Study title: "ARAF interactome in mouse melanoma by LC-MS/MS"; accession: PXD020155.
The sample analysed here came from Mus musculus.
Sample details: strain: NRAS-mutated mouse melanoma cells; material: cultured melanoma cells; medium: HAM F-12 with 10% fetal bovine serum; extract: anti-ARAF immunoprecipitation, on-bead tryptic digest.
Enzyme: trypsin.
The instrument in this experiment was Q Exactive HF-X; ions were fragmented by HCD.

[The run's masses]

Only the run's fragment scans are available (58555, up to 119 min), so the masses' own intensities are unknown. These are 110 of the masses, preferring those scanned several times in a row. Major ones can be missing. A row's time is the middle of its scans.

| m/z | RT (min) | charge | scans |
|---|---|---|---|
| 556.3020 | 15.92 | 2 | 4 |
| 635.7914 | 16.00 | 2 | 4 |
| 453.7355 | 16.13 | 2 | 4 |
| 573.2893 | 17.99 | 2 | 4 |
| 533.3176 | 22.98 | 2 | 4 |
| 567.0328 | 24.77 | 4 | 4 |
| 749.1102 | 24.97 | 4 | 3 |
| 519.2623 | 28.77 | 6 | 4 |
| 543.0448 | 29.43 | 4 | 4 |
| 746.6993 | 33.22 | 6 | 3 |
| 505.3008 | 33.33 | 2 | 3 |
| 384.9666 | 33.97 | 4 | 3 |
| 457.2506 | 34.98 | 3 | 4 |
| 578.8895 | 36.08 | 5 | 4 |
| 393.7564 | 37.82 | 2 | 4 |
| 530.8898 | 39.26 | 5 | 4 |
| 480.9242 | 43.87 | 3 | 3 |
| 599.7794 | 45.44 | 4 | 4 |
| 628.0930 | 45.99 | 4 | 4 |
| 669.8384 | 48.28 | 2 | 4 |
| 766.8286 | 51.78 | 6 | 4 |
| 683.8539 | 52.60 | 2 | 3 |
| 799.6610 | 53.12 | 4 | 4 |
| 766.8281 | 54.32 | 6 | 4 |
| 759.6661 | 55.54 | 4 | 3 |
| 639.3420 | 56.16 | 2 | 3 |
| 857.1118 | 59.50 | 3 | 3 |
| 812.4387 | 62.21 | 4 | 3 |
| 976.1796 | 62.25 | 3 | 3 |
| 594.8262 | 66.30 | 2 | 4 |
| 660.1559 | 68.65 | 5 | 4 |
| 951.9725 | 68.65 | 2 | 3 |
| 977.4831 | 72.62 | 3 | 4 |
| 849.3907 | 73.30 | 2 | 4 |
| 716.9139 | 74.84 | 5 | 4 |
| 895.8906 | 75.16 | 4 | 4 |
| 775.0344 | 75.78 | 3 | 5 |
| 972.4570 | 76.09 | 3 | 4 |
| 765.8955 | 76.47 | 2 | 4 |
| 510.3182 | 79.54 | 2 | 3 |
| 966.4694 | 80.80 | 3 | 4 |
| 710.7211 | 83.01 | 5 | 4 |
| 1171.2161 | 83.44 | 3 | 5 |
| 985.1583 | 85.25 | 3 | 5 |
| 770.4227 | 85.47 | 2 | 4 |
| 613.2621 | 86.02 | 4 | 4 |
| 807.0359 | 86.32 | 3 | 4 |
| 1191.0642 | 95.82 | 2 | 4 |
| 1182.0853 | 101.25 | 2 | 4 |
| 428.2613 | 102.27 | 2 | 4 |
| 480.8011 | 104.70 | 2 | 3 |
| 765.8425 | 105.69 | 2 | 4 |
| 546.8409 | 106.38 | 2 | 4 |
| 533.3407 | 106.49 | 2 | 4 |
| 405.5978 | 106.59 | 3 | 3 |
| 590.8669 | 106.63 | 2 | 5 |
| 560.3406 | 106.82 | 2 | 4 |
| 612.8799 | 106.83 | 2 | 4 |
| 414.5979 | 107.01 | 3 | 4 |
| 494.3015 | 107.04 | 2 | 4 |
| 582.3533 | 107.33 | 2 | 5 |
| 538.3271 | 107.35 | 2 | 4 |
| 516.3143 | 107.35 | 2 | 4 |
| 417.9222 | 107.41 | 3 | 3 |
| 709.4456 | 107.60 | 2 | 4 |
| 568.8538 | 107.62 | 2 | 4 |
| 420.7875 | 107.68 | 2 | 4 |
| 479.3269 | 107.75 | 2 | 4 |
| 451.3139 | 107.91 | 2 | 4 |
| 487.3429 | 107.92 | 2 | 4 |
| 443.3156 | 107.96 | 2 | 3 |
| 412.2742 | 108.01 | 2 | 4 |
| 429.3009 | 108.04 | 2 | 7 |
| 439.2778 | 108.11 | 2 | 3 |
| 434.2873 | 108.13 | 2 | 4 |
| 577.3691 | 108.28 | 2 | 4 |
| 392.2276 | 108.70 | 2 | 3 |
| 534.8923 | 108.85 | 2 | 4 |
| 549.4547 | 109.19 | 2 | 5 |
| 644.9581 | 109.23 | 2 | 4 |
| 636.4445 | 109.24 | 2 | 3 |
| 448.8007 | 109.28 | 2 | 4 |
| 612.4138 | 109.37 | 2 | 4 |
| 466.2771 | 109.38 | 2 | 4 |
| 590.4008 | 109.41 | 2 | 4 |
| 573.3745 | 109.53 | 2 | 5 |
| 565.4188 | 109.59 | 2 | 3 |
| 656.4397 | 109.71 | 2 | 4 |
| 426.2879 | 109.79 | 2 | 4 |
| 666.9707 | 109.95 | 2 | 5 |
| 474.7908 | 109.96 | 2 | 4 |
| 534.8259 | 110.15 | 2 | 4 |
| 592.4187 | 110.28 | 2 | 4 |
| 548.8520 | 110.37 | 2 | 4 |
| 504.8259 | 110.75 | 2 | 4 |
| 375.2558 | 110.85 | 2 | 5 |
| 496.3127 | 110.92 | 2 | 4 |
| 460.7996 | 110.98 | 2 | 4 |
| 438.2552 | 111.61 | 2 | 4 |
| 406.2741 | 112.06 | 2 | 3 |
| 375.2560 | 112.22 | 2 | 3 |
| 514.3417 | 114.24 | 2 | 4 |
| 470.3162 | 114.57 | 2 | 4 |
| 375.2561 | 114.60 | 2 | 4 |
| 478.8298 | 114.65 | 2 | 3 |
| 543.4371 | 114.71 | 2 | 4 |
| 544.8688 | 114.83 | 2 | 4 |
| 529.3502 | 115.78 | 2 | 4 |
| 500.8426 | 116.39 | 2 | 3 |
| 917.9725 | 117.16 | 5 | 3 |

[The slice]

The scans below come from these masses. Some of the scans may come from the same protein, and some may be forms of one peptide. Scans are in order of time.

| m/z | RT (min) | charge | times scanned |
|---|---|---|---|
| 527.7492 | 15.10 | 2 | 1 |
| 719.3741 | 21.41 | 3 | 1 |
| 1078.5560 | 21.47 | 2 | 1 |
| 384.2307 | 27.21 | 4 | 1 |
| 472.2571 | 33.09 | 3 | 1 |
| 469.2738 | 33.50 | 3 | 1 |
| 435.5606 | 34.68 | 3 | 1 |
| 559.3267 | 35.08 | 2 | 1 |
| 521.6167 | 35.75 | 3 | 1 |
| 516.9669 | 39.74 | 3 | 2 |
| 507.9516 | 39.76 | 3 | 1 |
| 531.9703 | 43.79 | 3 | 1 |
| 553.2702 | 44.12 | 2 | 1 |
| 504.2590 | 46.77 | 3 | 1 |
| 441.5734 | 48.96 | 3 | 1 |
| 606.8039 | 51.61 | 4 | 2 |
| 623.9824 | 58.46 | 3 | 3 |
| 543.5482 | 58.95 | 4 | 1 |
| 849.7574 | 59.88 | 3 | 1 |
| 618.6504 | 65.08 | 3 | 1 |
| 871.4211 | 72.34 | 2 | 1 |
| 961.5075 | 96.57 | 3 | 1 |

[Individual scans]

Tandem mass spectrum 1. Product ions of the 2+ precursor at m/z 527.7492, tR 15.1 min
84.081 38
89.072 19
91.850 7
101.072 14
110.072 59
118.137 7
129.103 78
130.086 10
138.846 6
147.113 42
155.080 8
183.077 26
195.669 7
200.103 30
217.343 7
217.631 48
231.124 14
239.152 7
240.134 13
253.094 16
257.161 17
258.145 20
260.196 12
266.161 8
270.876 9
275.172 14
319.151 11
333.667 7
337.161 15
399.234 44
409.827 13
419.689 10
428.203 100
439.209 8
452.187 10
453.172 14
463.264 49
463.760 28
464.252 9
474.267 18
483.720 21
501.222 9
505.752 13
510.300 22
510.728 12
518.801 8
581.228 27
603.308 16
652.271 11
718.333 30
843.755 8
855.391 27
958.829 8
Putative IDs: none found

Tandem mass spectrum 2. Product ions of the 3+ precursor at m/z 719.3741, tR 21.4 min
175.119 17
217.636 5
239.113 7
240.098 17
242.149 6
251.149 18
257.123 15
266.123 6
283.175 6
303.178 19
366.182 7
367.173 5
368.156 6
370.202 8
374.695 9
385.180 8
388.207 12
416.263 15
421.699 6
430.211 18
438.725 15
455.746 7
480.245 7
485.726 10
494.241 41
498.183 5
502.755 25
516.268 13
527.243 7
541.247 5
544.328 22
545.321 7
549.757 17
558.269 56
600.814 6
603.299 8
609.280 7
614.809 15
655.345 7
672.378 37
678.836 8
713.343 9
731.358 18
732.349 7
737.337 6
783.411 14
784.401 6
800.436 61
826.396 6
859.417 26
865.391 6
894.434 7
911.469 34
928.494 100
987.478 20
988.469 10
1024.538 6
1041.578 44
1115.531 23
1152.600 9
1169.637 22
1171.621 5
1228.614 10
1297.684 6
Putative IDs: {"LHHQSQQQQIQQQQLQR": 0.99}
Explained peaks: y1 175.119, internal-QI 242.149, b2 251.149, internal-QQ 257.123, internal-HQ 266.123, y2 303.178, b6^2 366.182, b3-18 370.202, internal-QQQ 385.180, b3 388.207, y3 416.263, b7-17^2 421.699, b7^2 430.211, b8-17^2 485.726, b8^2 494.241, b4 516.268, b9-17^2 549.757, b9^2 558.269, b5 603.299, b10^2 614.809, y5-17 655.345, y5 672.378, b11^2 678.836, b6-18 713.343, b6 731.358, y6-17 783.411, y6 800.436, b7 859.417, y7-17 911.469, y7 928.494, b8 987.478, y8 1041.578, b9 1115.531, y9-17 1152.600, y9 1169.637, b10 1228.614, y10 1297.684

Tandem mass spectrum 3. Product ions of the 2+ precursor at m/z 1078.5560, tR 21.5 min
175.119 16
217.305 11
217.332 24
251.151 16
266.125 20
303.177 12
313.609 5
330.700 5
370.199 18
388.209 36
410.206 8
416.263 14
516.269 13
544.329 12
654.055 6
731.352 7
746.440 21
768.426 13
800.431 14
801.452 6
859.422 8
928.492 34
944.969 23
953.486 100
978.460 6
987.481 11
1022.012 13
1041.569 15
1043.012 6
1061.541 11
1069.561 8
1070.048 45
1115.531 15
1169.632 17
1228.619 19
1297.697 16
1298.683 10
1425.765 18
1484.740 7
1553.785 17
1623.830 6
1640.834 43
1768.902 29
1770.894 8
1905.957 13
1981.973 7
Same neutral mass as scan 2, in a different charge state and at about the same time. The peaks in common include scan 2's y1, y2, y3, y6, y7, y8, y9 and y10.
Putative IDs: {"LHHQSQQQQIQQQQLQR": 0.99}
Explained peaks: y1 175.119, b2 251.151, internal-HQ 266.125, y2 303.177, b3-18 370.199, b3 388.209, y3 416.263, b4 516.269, y4 544.329, b6 731.352, y6 800.431, b7 859.422, y7 928.492, y15-17^2 944.969, y15^2 953.486, b8 987.481, y16^2 1022.012, y8 1041.569, parent-18^2 1069.561, parent-17^2 1070.048, b9 1115.531, y9 1169.632, b10 1228.619, y10 1297.697, y11 1425.765, b12 1484.740, y12 1553.785, y13-17 1623.830, y13 1640.834, y14 1768.902, y15 1905.957, b16 1981.973

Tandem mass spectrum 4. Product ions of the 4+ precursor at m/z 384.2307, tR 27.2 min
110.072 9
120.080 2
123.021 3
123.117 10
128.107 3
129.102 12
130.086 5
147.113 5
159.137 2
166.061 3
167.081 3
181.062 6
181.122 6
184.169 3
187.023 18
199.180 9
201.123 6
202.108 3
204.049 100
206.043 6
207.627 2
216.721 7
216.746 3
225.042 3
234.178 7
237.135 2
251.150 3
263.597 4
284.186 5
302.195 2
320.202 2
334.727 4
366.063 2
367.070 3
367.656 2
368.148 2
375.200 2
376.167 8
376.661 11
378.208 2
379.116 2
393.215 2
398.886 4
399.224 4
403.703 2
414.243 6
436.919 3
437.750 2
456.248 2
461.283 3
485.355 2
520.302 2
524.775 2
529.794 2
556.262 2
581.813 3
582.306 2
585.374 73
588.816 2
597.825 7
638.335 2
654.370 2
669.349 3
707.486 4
Putative IDs: {"LIIHFRDIHNKK": 0.90}
Explained peaks: imm(H) 110.072, imm(F) 120.080, y1-18 129.102, y1-17 130.086, y1 147.113, a2 199.180, y5^2 320.202, y9^3 398.886, y9^3 isotope 399.224, y8-18^2 520.302, y9-18^2 588.816, y9^2 597.825, y10^2 654.370

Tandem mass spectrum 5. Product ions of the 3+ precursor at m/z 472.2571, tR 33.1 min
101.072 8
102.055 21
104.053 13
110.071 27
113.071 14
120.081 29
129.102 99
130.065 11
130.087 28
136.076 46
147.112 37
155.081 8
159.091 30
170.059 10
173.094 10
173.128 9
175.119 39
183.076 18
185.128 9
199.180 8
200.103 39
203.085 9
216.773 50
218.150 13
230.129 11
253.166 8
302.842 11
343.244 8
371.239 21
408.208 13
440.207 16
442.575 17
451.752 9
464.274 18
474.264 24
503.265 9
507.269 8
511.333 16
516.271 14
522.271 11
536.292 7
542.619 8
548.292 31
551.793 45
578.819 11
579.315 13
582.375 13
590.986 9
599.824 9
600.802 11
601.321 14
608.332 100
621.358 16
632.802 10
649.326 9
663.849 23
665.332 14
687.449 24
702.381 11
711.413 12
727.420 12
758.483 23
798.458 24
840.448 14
Putative IDs: {"AQLAETVSRHFR": 0.99}
Explained peaks: imm(Q) 101.072, imm(E) 102.055, imm(H) 110.071, imm(F) 120.081, y1 175.119, b2-17 183.076, b2 200.103, y3^2 230.129, y7^2 451.752, y8-18^2 507.269, y8^2 516.271, y9^2 551.793, y10-17^2 599.824, y10^2 608.332, y11-17^2 663.849, y5 702.381

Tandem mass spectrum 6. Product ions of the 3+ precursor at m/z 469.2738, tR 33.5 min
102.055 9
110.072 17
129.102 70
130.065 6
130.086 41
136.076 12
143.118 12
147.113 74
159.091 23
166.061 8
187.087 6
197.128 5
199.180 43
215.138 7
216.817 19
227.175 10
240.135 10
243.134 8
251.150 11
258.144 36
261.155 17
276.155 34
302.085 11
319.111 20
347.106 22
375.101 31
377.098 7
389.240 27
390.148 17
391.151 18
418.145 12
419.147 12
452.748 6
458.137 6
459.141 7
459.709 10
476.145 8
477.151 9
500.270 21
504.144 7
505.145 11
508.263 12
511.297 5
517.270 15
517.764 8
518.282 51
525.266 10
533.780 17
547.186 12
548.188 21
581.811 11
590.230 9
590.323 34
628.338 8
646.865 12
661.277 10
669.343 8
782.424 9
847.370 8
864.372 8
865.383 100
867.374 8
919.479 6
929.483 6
Compared with scan 4, the neutral mass is about 128.09 Da lighter. Recurring here: that scan's y1. Shifted by that mass, divided by the ion's charge: that scan's y9^2 to 533.780 (y8^2 here), y10^2 to 590.323 (y9^2 here).
Putative IDs: {"LIIHFRDIHNK": 0.99}
Explained peaks: imm(H) 110.072, y1-18 129.102, y1-17 130.086, y1 147.113, a2 199.180, b2 227.175, y2 261.155, y4 511.297, y8-17^2 525.266, y8^2 533.780, y9-17^2 581.811, y9^2 590.323, y10^2 646.865, y6 782.424

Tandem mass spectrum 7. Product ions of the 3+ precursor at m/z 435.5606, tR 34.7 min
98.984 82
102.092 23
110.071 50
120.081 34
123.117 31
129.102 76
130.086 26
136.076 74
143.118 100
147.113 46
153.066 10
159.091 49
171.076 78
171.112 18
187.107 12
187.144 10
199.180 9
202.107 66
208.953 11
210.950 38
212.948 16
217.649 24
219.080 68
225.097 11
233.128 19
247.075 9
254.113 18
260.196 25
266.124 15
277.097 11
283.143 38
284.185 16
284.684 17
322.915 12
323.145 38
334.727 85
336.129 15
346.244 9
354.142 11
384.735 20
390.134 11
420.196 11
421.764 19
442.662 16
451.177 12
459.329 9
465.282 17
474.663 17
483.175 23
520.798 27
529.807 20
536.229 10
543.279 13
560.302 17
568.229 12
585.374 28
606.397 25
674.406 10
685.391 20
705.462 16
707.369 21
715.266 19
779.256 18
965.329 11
Putative IDs: {"DMESHVFLKAK": 0.99}
Explained peaks: imm(H) 110.071, imm(F) 120.081, y1-18 129.102, y1-17 130.086, y1 147.113, a2 219.080, b2 247.075, internal-ESH-18 336.129, y3 346.244, internal-ESH 354.142, y7^2 421.764, y4 459.329, y8^2 465.282, y9-18^2 520.798, y9^2 529.807, y5 606.397, y6 705.462

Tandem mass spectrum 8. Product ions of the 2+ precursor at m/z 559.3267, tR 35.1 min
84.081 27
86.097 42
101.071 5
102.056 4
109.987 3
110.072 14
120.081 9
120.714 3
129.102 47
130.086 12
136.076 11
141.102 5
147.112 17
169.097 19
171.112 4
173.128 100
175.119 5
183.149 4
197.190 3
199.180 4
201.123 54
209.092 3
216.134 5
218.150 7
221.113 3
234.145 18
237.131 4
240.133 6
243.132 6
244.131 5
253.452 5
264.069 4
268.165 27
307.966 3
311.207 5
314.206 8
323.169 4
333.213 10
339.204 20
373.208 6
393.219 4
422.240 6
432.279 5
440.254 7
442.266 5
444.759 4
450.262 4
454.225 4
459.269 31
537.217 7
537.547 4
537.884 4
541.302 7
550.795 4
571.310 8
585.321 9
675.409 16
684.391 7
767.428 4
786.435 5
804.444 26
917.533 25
Putative IDs: {"SLLEDKVVSK": 0.99}
Explained peaks: imm(K-17) 84.081, imm(L/I) 86.097, imm(E) 102.056, y1-18 129.102, y1-17 130.086, y1 147.112, a2 173.128, b2 201.123, y2-18 216.134, y2 234.145, internal-LE 243.132, internal-DK 244.131, b3 314.206, y3 333.213, b7^2 393.219, y4 432.279, internal-DKVV 442.266, y8-18^2 450.262, y8^2 459.269, y6 675.409, b7-18 767.428, y7-18 786.435, y7 804.444, y8 917.533

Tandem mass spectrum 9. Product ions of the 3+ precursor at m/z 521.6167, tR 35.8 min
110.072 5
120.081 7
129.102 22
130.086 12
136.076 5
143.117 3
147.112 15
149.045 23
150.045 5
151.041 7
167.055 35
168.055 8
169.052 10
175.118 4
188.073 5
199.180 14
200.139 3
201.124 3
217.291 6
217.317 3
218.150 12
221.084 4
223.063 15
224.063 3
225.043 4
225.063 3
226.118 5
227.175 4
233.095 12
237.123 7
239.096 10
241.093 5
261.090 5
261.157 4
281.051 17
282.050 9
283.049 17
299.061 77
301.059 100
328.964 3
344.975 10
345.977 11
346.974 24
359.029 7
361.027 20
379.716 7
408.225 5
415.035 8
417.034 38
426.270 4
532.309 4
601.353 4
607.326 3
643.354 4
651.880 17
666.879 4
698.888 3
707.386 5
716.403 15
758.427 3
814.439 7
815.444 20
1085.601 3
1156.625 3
Putative IDs: {"METNKPRDLFIAK": 0.90}
Explained peaks: imm(F) 120.081, y1-18 129.102, y1-17 130.086, y1 147.112, y2-18 200.139, y2-17 201.124, y2 218.150, a2 233.095, b2 261.090, y10^2 601.353, y11^2 651.880, y12^2 716.403

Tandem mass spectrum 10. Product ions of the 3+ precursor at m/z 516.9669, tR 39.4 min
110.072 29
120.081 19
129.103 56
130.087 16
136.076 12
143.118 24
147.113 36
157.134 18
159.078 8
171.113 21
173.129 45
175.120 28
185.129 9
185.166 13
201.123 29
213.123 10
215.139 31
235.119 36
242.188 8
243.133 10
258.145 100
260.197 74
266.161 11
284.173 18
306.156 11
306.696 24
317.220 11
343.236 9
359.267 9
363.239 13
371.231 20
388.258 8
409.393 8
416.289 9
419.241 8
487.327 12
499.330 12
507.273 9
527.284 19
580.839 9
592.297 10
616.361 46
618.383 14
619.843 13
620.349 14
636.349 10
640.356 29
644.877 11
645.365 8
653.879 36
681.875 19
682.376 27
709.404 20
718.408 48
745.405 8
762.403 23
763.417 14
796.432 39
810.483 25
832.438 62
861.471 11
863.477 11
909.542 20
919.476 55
Putative IDs: {"LEQRIIGVINEHK": 0.99}
Explained peaks: imm(H) 110.072, y1-18 129.103, y1-17 130.087, y1 147.113, a2 215.139, b2 243.133, y2-18 266.161, y2 284.173, b4 527.284, y10-18^2 580.839, y11-18^2 644.877, y11-17^2 645.365, y11^2 653.879, y12-18^2 709.404, y12^2 718.408, y7 796.432, b7 810.483, b8 909.542

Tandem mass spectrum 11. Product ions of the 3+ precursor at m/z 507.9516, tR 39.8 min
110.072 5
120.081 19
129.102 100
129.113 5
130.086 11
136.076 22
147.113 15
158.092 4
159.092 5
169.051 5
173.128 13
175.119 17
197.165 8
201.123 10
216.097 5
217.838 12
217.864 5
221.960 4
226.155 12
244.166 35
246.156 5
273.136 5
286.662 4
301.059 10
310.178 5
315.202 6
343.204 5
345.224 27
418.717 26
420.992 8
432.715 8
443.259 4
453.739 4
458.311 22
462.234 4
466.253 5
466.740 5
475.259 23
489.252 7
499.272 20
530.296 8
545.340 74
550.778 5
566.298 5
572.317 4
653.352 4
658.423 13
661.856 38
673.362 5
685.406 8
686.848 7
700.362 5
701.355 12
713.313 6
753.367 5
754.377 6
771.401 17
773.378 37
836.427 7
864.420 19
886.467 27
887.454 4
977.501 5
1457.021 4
Putative IDs: {"AKTRDEYLSLVAR": 0.99}
Explained peaks: imm(R) 129.113, imm(Y) 136.076, y1-17 158.092, y1 175.119, y2 246.156, b5^2 286.662, y3 345.224, b7^2 432.715, y4 458.311, b8^2 489.252, y5 545.340, b5 572.317, y11-17^2 653.352, y6 658.423, y11^2 661.856, a6 673.362, b6 701.355, a7 836.427, b7 864.420, b8 977.501

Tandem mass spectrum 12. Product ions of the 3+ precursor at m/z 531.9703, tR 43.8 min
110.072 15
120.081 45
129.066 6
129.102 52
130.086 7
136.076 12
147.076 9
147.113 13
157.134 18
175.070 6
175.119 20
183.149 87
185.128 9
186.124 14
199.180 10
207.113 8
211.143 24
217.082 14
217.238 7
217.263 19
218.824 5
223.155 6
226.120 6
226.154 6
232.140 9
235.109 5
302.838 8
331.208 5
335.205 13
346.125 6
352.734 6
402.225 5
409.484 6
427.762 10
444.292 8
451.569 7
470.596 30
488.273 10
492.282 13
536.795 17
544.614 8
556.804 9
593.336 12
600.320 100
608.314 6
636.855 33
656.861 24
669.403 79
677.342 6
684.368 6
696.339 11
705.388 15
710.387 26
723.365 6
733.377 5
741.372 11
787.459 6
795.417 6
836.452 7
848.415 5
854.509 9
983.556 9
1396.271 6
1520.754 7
Putative IDs: {"LAPISEEGKPQLVGR": 0.99}
Explained peaks: a2 157.134, y1 175.119, b2 185.128, y2 232.140, y3 331.208, y6^2 335.205, internal-SEE 346.125, y8^2 427.762, y4 444.292, y13^3 470.596, y9^2 492.282, y10^2 556.804, b6-18 593.336, y11^2 600.320, y12^2 656.861, y6 669.403, y13^2 705.388, b14^2 710.387, y8 854.509, y9 983.556

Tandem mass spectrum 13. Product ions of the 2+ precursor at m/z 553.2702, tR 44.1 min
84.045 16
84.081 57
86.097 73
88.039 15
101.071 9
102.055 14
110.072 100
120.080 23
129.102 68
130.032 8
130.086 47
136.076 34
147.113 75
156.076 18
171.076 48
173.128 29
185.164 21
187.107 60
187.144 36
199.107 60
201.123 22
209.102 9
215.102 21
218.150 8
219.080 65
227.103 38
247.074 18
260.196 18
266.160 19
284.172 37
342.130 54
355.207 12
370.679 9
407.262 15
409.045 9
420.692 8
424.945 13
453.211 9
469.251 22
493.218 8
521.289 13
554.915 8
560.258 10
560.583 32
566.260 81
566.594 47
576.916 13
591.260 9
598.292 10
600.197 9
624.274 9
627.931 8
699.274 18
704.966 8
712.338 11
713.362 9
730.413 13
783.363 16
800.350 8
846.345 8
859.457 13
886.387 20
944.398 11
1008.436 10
Against scan 7, the neutral mass is about 199.13 Da lighter. The peaks in common include that scan's b2 and y1. Shifted by that mass: that scan's y4 to 260.196 (y2 here), y5 to 407.262 (y3 here).
Putative IDs: {"DMESHVFLK": 0.99}
Explained peaks: imm(E-18) 84.045, imm(K-17) 84.081, imm(L/I) 86.097, a1 88.039, imm(E) 102.055, imm(H) 110.072, imm(F) 120.080, y1-18 129.102, y1-17 130.086, y1 147.113, a2 219.080, b2 247.074, y2 260.196, y3 407.262, internal-ESHV 453.211, b5 600.197, b6 699.274, y6 730.413, b7 846.345, y7 859.457

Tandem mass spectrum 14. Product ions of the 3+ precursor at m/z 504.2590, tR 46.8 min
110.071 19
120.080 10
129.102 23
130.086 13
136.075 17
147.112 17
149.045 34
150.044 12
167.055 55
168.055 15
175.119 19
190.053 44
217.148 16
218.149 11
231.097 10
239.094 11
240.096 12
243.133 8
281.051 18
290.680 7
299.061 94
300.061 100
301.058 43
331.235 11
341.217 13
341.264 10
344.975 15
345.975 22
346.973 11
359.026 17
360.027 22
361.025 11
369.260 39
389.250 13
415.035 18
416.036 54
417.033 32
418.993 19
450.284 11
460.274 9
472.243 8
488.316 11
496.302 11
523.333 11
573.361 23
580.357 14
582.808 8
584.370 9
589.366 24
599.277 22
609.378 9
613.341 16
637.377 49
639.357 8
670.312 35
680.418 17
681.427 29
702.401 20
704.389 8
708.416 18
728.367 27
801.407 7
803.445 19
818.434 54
Putative IDs: {"TRPEDAIDYFKR": 0.90}
Explained peaks: imm(F) 120.080, imm(Y) 136.075, y1 175.119, y3 450.284, b5 599.277, y4 613.341, b6 670.312, y5 728.367

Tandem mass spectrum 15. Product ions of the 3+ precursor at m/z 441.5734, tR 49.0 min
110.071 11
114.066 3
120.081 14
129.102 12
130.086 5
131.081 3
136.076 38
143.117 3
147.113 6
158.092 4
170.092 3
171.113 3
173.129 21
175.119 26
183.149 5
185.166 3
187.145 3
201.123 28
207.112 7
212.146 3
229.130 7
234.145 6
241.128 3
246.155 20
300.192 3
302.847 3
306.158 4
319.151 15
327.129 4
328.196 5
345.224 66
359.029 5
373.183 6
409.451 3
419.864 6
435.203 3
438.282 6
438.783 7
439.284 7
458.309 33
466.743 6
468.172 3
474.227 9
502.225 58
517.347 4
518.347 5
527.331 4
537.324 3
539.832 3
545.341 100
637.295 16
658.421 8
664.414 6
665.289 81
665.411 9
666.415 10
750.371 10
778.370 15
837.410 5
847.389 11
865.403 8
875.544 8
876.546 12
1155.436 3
Compared with scan 11, the neutral mass is about 199.13 Da lighter. Shared peaks include that scan's y1, y2, y3, y4, y5 and y6. Shifted by that mass: that scan's b5 to 373.183 (b3 here), b6 to 502.225 (b4 here), b7 to 665.289 (b5 here), b8 to 778.370 (b6 here).
Putative IDs: {"TRDEYLSLVAR": 0.99}
Explained peaks: imm(Y) 136.076, internal-VA-28 143.117, y1-17 158.092, internal-VA 171.113, internal-LS-28 173.129, y1 175.119, internal-LS 201.123, y2-17 229.130, b2-17 241.128, y2 246.155, internal-SLV 300.192, y3-17 328.196, y3 345.224, b3 373.183, y4 458.309, a4 474.227, b4 502.225, y5-18 527.331, y5 545.341, a5 637.295, y6 658.421, b5 665.289, b6 778.370, a7 837.410, b7-18 847.389, b7 865.403

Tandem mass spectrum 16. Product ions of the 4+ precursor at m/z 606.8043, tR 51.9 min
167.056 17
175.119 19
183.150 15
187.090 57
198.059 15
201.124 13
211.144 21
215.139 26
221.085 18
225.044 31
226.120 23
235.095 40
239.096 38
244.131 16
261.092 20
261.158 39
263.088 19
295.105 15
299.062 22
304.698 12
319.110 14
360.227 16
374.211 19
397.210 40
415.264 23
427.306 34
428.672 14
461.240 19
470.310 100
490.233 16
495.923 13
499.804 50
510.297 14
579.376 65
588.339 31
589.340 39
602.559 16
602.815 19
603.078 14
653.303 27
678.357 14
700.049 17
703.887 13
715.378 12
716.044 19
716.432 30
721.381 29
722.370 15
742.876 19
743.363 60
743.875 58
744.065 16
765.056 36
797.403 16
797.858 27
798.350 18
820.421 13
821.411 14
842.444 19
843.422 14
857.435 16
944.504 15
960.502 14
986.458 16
Putative IDs: {"MMEIM[+15.9949]TREVQTNDLKEVVNK": 0.90}
Explained peaks: a2 235.095, y2-17 244.131, y2 261.158, b2 263.088, y3 360.227, y7^2 415.264, y5 588.339, parent-17^4 602.559, parent-17^4 isotope 602.815, y17^3 678.357, y6 716.432, y18^3 721.381, y19^3 765.056, b13^2 798.350, y16^2 960.502

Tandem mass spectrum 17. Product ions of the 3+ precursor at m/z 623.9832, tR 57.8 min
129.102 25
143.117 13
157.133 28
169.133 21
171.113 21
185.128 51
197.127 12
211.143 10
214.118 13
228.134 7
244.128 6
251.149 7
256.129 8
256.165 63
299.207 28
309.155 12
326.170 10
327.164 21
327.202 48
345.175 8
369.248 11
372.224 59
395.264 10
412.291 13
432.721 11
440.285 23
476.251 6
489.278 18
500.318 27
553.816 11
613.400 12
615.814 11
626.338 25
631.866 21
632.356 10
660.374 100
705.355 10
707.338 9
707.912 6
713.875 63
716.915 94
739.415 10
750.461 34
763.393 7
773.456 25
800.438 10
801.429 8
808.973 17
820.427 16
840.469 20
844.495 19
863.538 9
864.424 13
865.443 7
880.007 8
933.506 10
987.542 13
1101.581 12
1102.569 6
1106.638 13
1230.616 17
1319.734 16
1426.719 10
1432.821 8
Putative IDs: {"KDWYDVKAPAM[+15.9949]FNIR": 0.60, "other": 0.40}
Explained peaks: b2 244.128, y7^2 432.721, y5-64 632.356, y7-64 800.438, y7 864.424
Likely also present: LAAAILGGVDQIHIKPGAK (3+, m/z 624.71): b2 185.128, b3 256.165, b4 327.202, y4 372.224, b5 440.285, y5 500.318, y6 613.400, y7 750.461, y10 1106.638, y14 1432.821

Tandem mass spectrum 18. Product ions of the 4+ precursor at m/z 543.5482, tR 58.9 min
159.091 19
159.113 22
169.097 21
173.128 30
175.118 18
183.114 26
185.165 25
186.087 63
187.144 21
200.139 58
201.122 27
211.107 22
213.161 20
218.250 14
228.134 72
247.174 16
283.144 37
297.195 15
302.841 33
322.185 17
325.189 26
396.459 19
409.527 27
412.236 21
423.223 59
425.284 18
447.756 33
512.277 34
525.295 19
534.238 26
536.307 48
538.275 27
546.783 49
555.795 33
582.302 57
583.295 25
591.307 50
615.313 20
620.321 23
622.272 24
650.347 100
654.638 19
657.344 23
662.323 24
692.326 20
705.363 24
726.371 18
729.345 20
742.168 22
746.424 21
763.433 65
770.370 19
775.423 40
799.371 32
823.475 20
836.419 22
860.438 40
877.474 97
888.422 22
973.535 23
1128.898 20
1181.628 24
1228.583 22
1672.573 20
Putative IDs: {"KKPAPATEAESALNLNLFEK": 0.99}
Explained peaks: b6^2 297.195, b8^2 412.236, y3 423.223, b4 425.284, b9^2 447.756, b10^2 512.277, y4 536.307, b11-18^2 546.783, b11^2 555.795, b12-18^2 582.302, b12^2 591.307, y5 650.347, y6 763.433, b8 823.475, y7-17 860.438, y7 877.474, y8-17 973.535, b12 1181.628

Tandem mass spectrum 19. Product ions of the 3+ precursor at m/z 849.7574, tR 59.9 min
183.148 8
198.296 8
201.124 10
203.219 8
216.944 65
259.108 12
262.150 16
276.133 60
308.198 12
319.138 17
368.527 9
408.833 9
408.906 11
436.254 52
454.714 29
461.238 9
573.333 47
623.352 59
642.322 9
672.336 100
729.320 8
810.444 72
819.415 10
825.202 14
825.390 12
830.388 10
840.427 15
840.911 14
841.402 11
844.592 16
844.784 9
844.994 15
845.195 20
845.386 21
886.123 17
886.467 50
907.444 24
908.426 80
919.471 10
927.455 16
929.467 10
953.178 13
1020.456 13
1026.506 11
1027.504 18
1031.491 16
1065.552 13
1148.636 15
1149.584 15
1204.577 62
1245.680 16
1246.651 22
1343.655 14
Putative IDs: {"FQVTSSKEPAEPPLQPAS[+79.9663]PTLSR": 0.90}
Explained peaks: internal-VT 201.124, b2-17 259.108, y2 262.150, b2 276.133, internal-PPL 308.198, internal-PPLQ 436.254, y8^2 454.714, y5 573.333, y12-98^2 623.352, b12-18^2 642.322, y12^2 672.336, y8-98 810.444, b8 907.444, y8 908.426, y11-98 1148.636, b11 1204.577, y12-98 1245.680, y12 1343.655

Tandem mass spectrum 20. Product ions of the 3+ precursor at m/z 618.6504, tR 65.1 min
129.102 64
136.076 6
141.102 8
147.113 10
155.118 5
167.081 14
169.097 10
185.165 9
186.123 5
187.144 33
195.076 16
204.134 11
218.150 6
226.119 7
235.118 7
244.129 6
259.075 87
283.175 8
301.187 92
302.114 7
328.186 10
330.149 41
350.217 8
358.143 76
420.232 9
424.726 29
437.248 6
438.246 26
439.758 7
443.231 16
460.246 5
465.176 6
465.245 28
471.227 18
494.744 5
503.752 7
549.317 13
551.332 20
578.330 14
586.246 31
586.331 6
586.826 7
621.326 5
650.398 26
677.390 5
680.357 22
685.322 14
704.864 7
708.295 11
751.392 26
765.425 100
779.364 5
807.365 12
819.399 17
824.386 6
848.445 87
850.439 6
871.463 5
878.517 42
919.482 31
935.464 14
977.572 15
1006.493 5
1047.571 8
Putative IDs: {"KDWYDVKAPAMFNIR": 0.99}
Explained peaks: imm(Y) 136.076, b2-18 226.119, b2 244.129, y7^2 424.726, y8^2 460.246, internal-DWY 465.176, b8-18^2 494.744, b8^2 503.752, y4 549.317, y5 680.357, b5 708.295, y6 751.392, b6 807.365, y7 848.445, y8 919.482, b7 935.464, b8 1006.493, y9 1047.571

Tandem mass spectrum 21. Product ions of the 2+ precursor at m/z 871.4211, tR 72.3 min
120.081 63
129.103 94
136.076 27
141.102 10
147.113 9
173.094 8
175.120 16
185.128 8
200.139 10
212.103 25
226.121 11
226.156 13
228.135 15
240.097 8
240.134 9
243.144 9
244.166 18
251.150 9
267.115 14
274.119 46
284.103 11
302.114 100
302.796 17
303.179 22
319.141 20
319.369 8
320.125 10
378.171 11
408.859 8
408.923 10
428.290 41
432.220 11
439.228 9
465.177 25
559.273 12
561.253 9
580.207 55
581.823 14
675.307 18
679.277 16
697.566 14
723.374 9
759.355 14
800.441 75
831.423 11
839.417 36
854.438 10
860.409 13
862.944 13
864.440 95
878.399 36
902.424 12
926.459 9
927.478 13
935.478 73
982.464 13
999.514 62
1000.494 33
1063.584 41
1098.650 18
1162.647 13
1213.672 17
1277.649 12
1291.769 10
Putative IDs: {"DWYDVKAPAM[+15.9949]FNIR": 0.99}
Explained peaks: imm(F) 120.081, imm(Y) 136.076, y1 175.120, internal-KA 200.139, internal-NI 228.135, internal-APA 240.134, a2 274.119, b2-18 284.103, b2 302.114, b3 465.177, b4 580.207, y10^2 581.823, b5 679.277, y7-64 800.441, b7-18 860.409, y7 864.440, b7 878.399, y8 935.478, y9 1063.584, y10-64 1098.650, y10 1162.647, y11-64 1213.672, y11 1277.649

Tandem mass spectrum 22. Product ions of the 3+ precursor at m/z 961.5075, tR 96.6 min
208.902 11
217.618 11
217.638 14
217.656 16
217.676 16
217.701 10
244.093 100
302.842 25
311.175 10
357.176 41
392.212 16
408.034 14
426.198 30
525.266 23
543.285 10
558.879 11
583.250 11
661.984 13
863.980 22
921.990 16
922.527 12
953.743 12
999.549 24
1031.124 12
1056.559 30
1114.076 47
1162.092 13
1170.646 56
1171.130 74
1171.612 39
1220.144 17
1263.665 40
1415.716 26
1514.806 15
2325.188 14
Putative IDs: {"DQLSVLDNGVDIVVGTPGRLDDLVSTGK": 0.90}
Explained peaks: b2 244.093, b3 357.176, y4 392.212, b4-18 426.198, b5-18 525.266, b5 543.285, y17^2 863.980, y20^2 999.549, y21^2 1056.559, y22^2 1114.076, y23-17^2 1162.092, y23^2 1170.646, y24^2 1220.144, y25^2 1263.665, y14 1415.716, y15 1514.806

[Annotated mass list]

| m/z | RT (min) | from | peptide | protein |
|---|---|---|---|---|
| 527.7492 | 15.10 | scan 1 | unassigned | - |
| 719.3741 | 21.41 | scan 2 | LHHQSQQQQIQQQQLQR | Med15 |
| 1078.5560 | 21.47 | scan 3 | LHHQSQQQQIQQQQLQR | Med15 |
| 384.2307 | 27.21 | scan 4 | LIIHFRDIHNKK | Med15 |
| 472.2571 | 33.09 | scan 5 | AQLAETVSRHFR | Sap30l |
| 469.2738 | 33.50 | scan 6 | LIIHFRDIHNK | Med15 |
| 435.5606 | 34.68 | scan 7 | DMESHVFLKAK | Med15 |
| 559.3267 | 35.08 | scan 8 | SLLEDKVVSK | Bod1l |
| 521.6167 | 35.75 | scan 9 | METNKPRDLFIAK | Dhx29 |
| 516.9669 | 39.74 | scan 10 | LEQRIIGVINEHK | Dhx29 |
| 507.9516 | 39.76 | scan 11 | AKTRDEYLSLVAR | Med15 |
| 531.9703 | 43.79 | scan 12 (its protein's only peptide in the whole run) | LAPISEEGKPQLVGR | Wnk4 (rests on one peptide) |
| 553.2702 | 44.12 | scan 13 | DMESHVFLK | Med15 |
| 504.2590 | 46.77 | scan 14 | TRPEDAIDYFKR | Nsun5 |
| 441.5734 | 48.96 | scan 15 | TRDEYLSLVAR | Med15 |
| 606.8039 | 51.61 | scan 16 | MMEIM[+15.9949]TREVQTNDLKEVVNK | Rps3a |
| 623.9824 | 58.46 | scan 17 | KDWYDVKAPAM[+15.9949]FNIR (uncertain) | Rps3a, if the peptide is right |
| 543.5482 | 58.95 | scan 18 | KKPAPATEAESALNLNLFEK | Dhx29 |
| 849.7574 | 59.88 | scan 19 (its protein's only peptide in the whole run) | FQVTSSKEPAEPPLQPAS[+79.9663]PTLSR | Wnk4 (rests on one peptide) |
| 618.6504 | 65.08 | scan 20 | KDWYDVKAPAMFNIR | Rps3a |
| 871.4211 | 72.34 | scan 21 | DWYDVKAPAM[+15.9949]FNIR | Rps3a |
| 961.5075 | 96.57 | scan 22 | DQLSVLDNGVDIVVGTPGRLDDLVSTGK | Ddx1 |

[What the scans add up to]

- Scans 2, 3, 4, 6, 7, 11, 13 and 15: 7 peptides of Mediator of RNA polymerase II transcription subunit 15 (Med15, Q924H2). These scans cover residues 40-73 and 227-243 of its 789 residues.
- Scans 9, 10 and 18: 3 peptides of ATP-dependent RNA helicase DHX29 (Dhx29, Q6PGC1). These scans cover residues 92-104, 325-344 and 480-492 of its 1365 residues.
- Scans 12 and 19: 2 peptides of Serine/threonine-protein kinase WNK4 (Wnk4, Q80UE6). These scans cover residues 982-1019 of its 1222 residues.
- Scans 16, 20 and 21: 3 peptides of Small ribosomal subunit protein eS1 (Rps3a, P97351). These scans cover residues 28-42 and 168-187 of its 264 residues. Scan 17 may belong here too.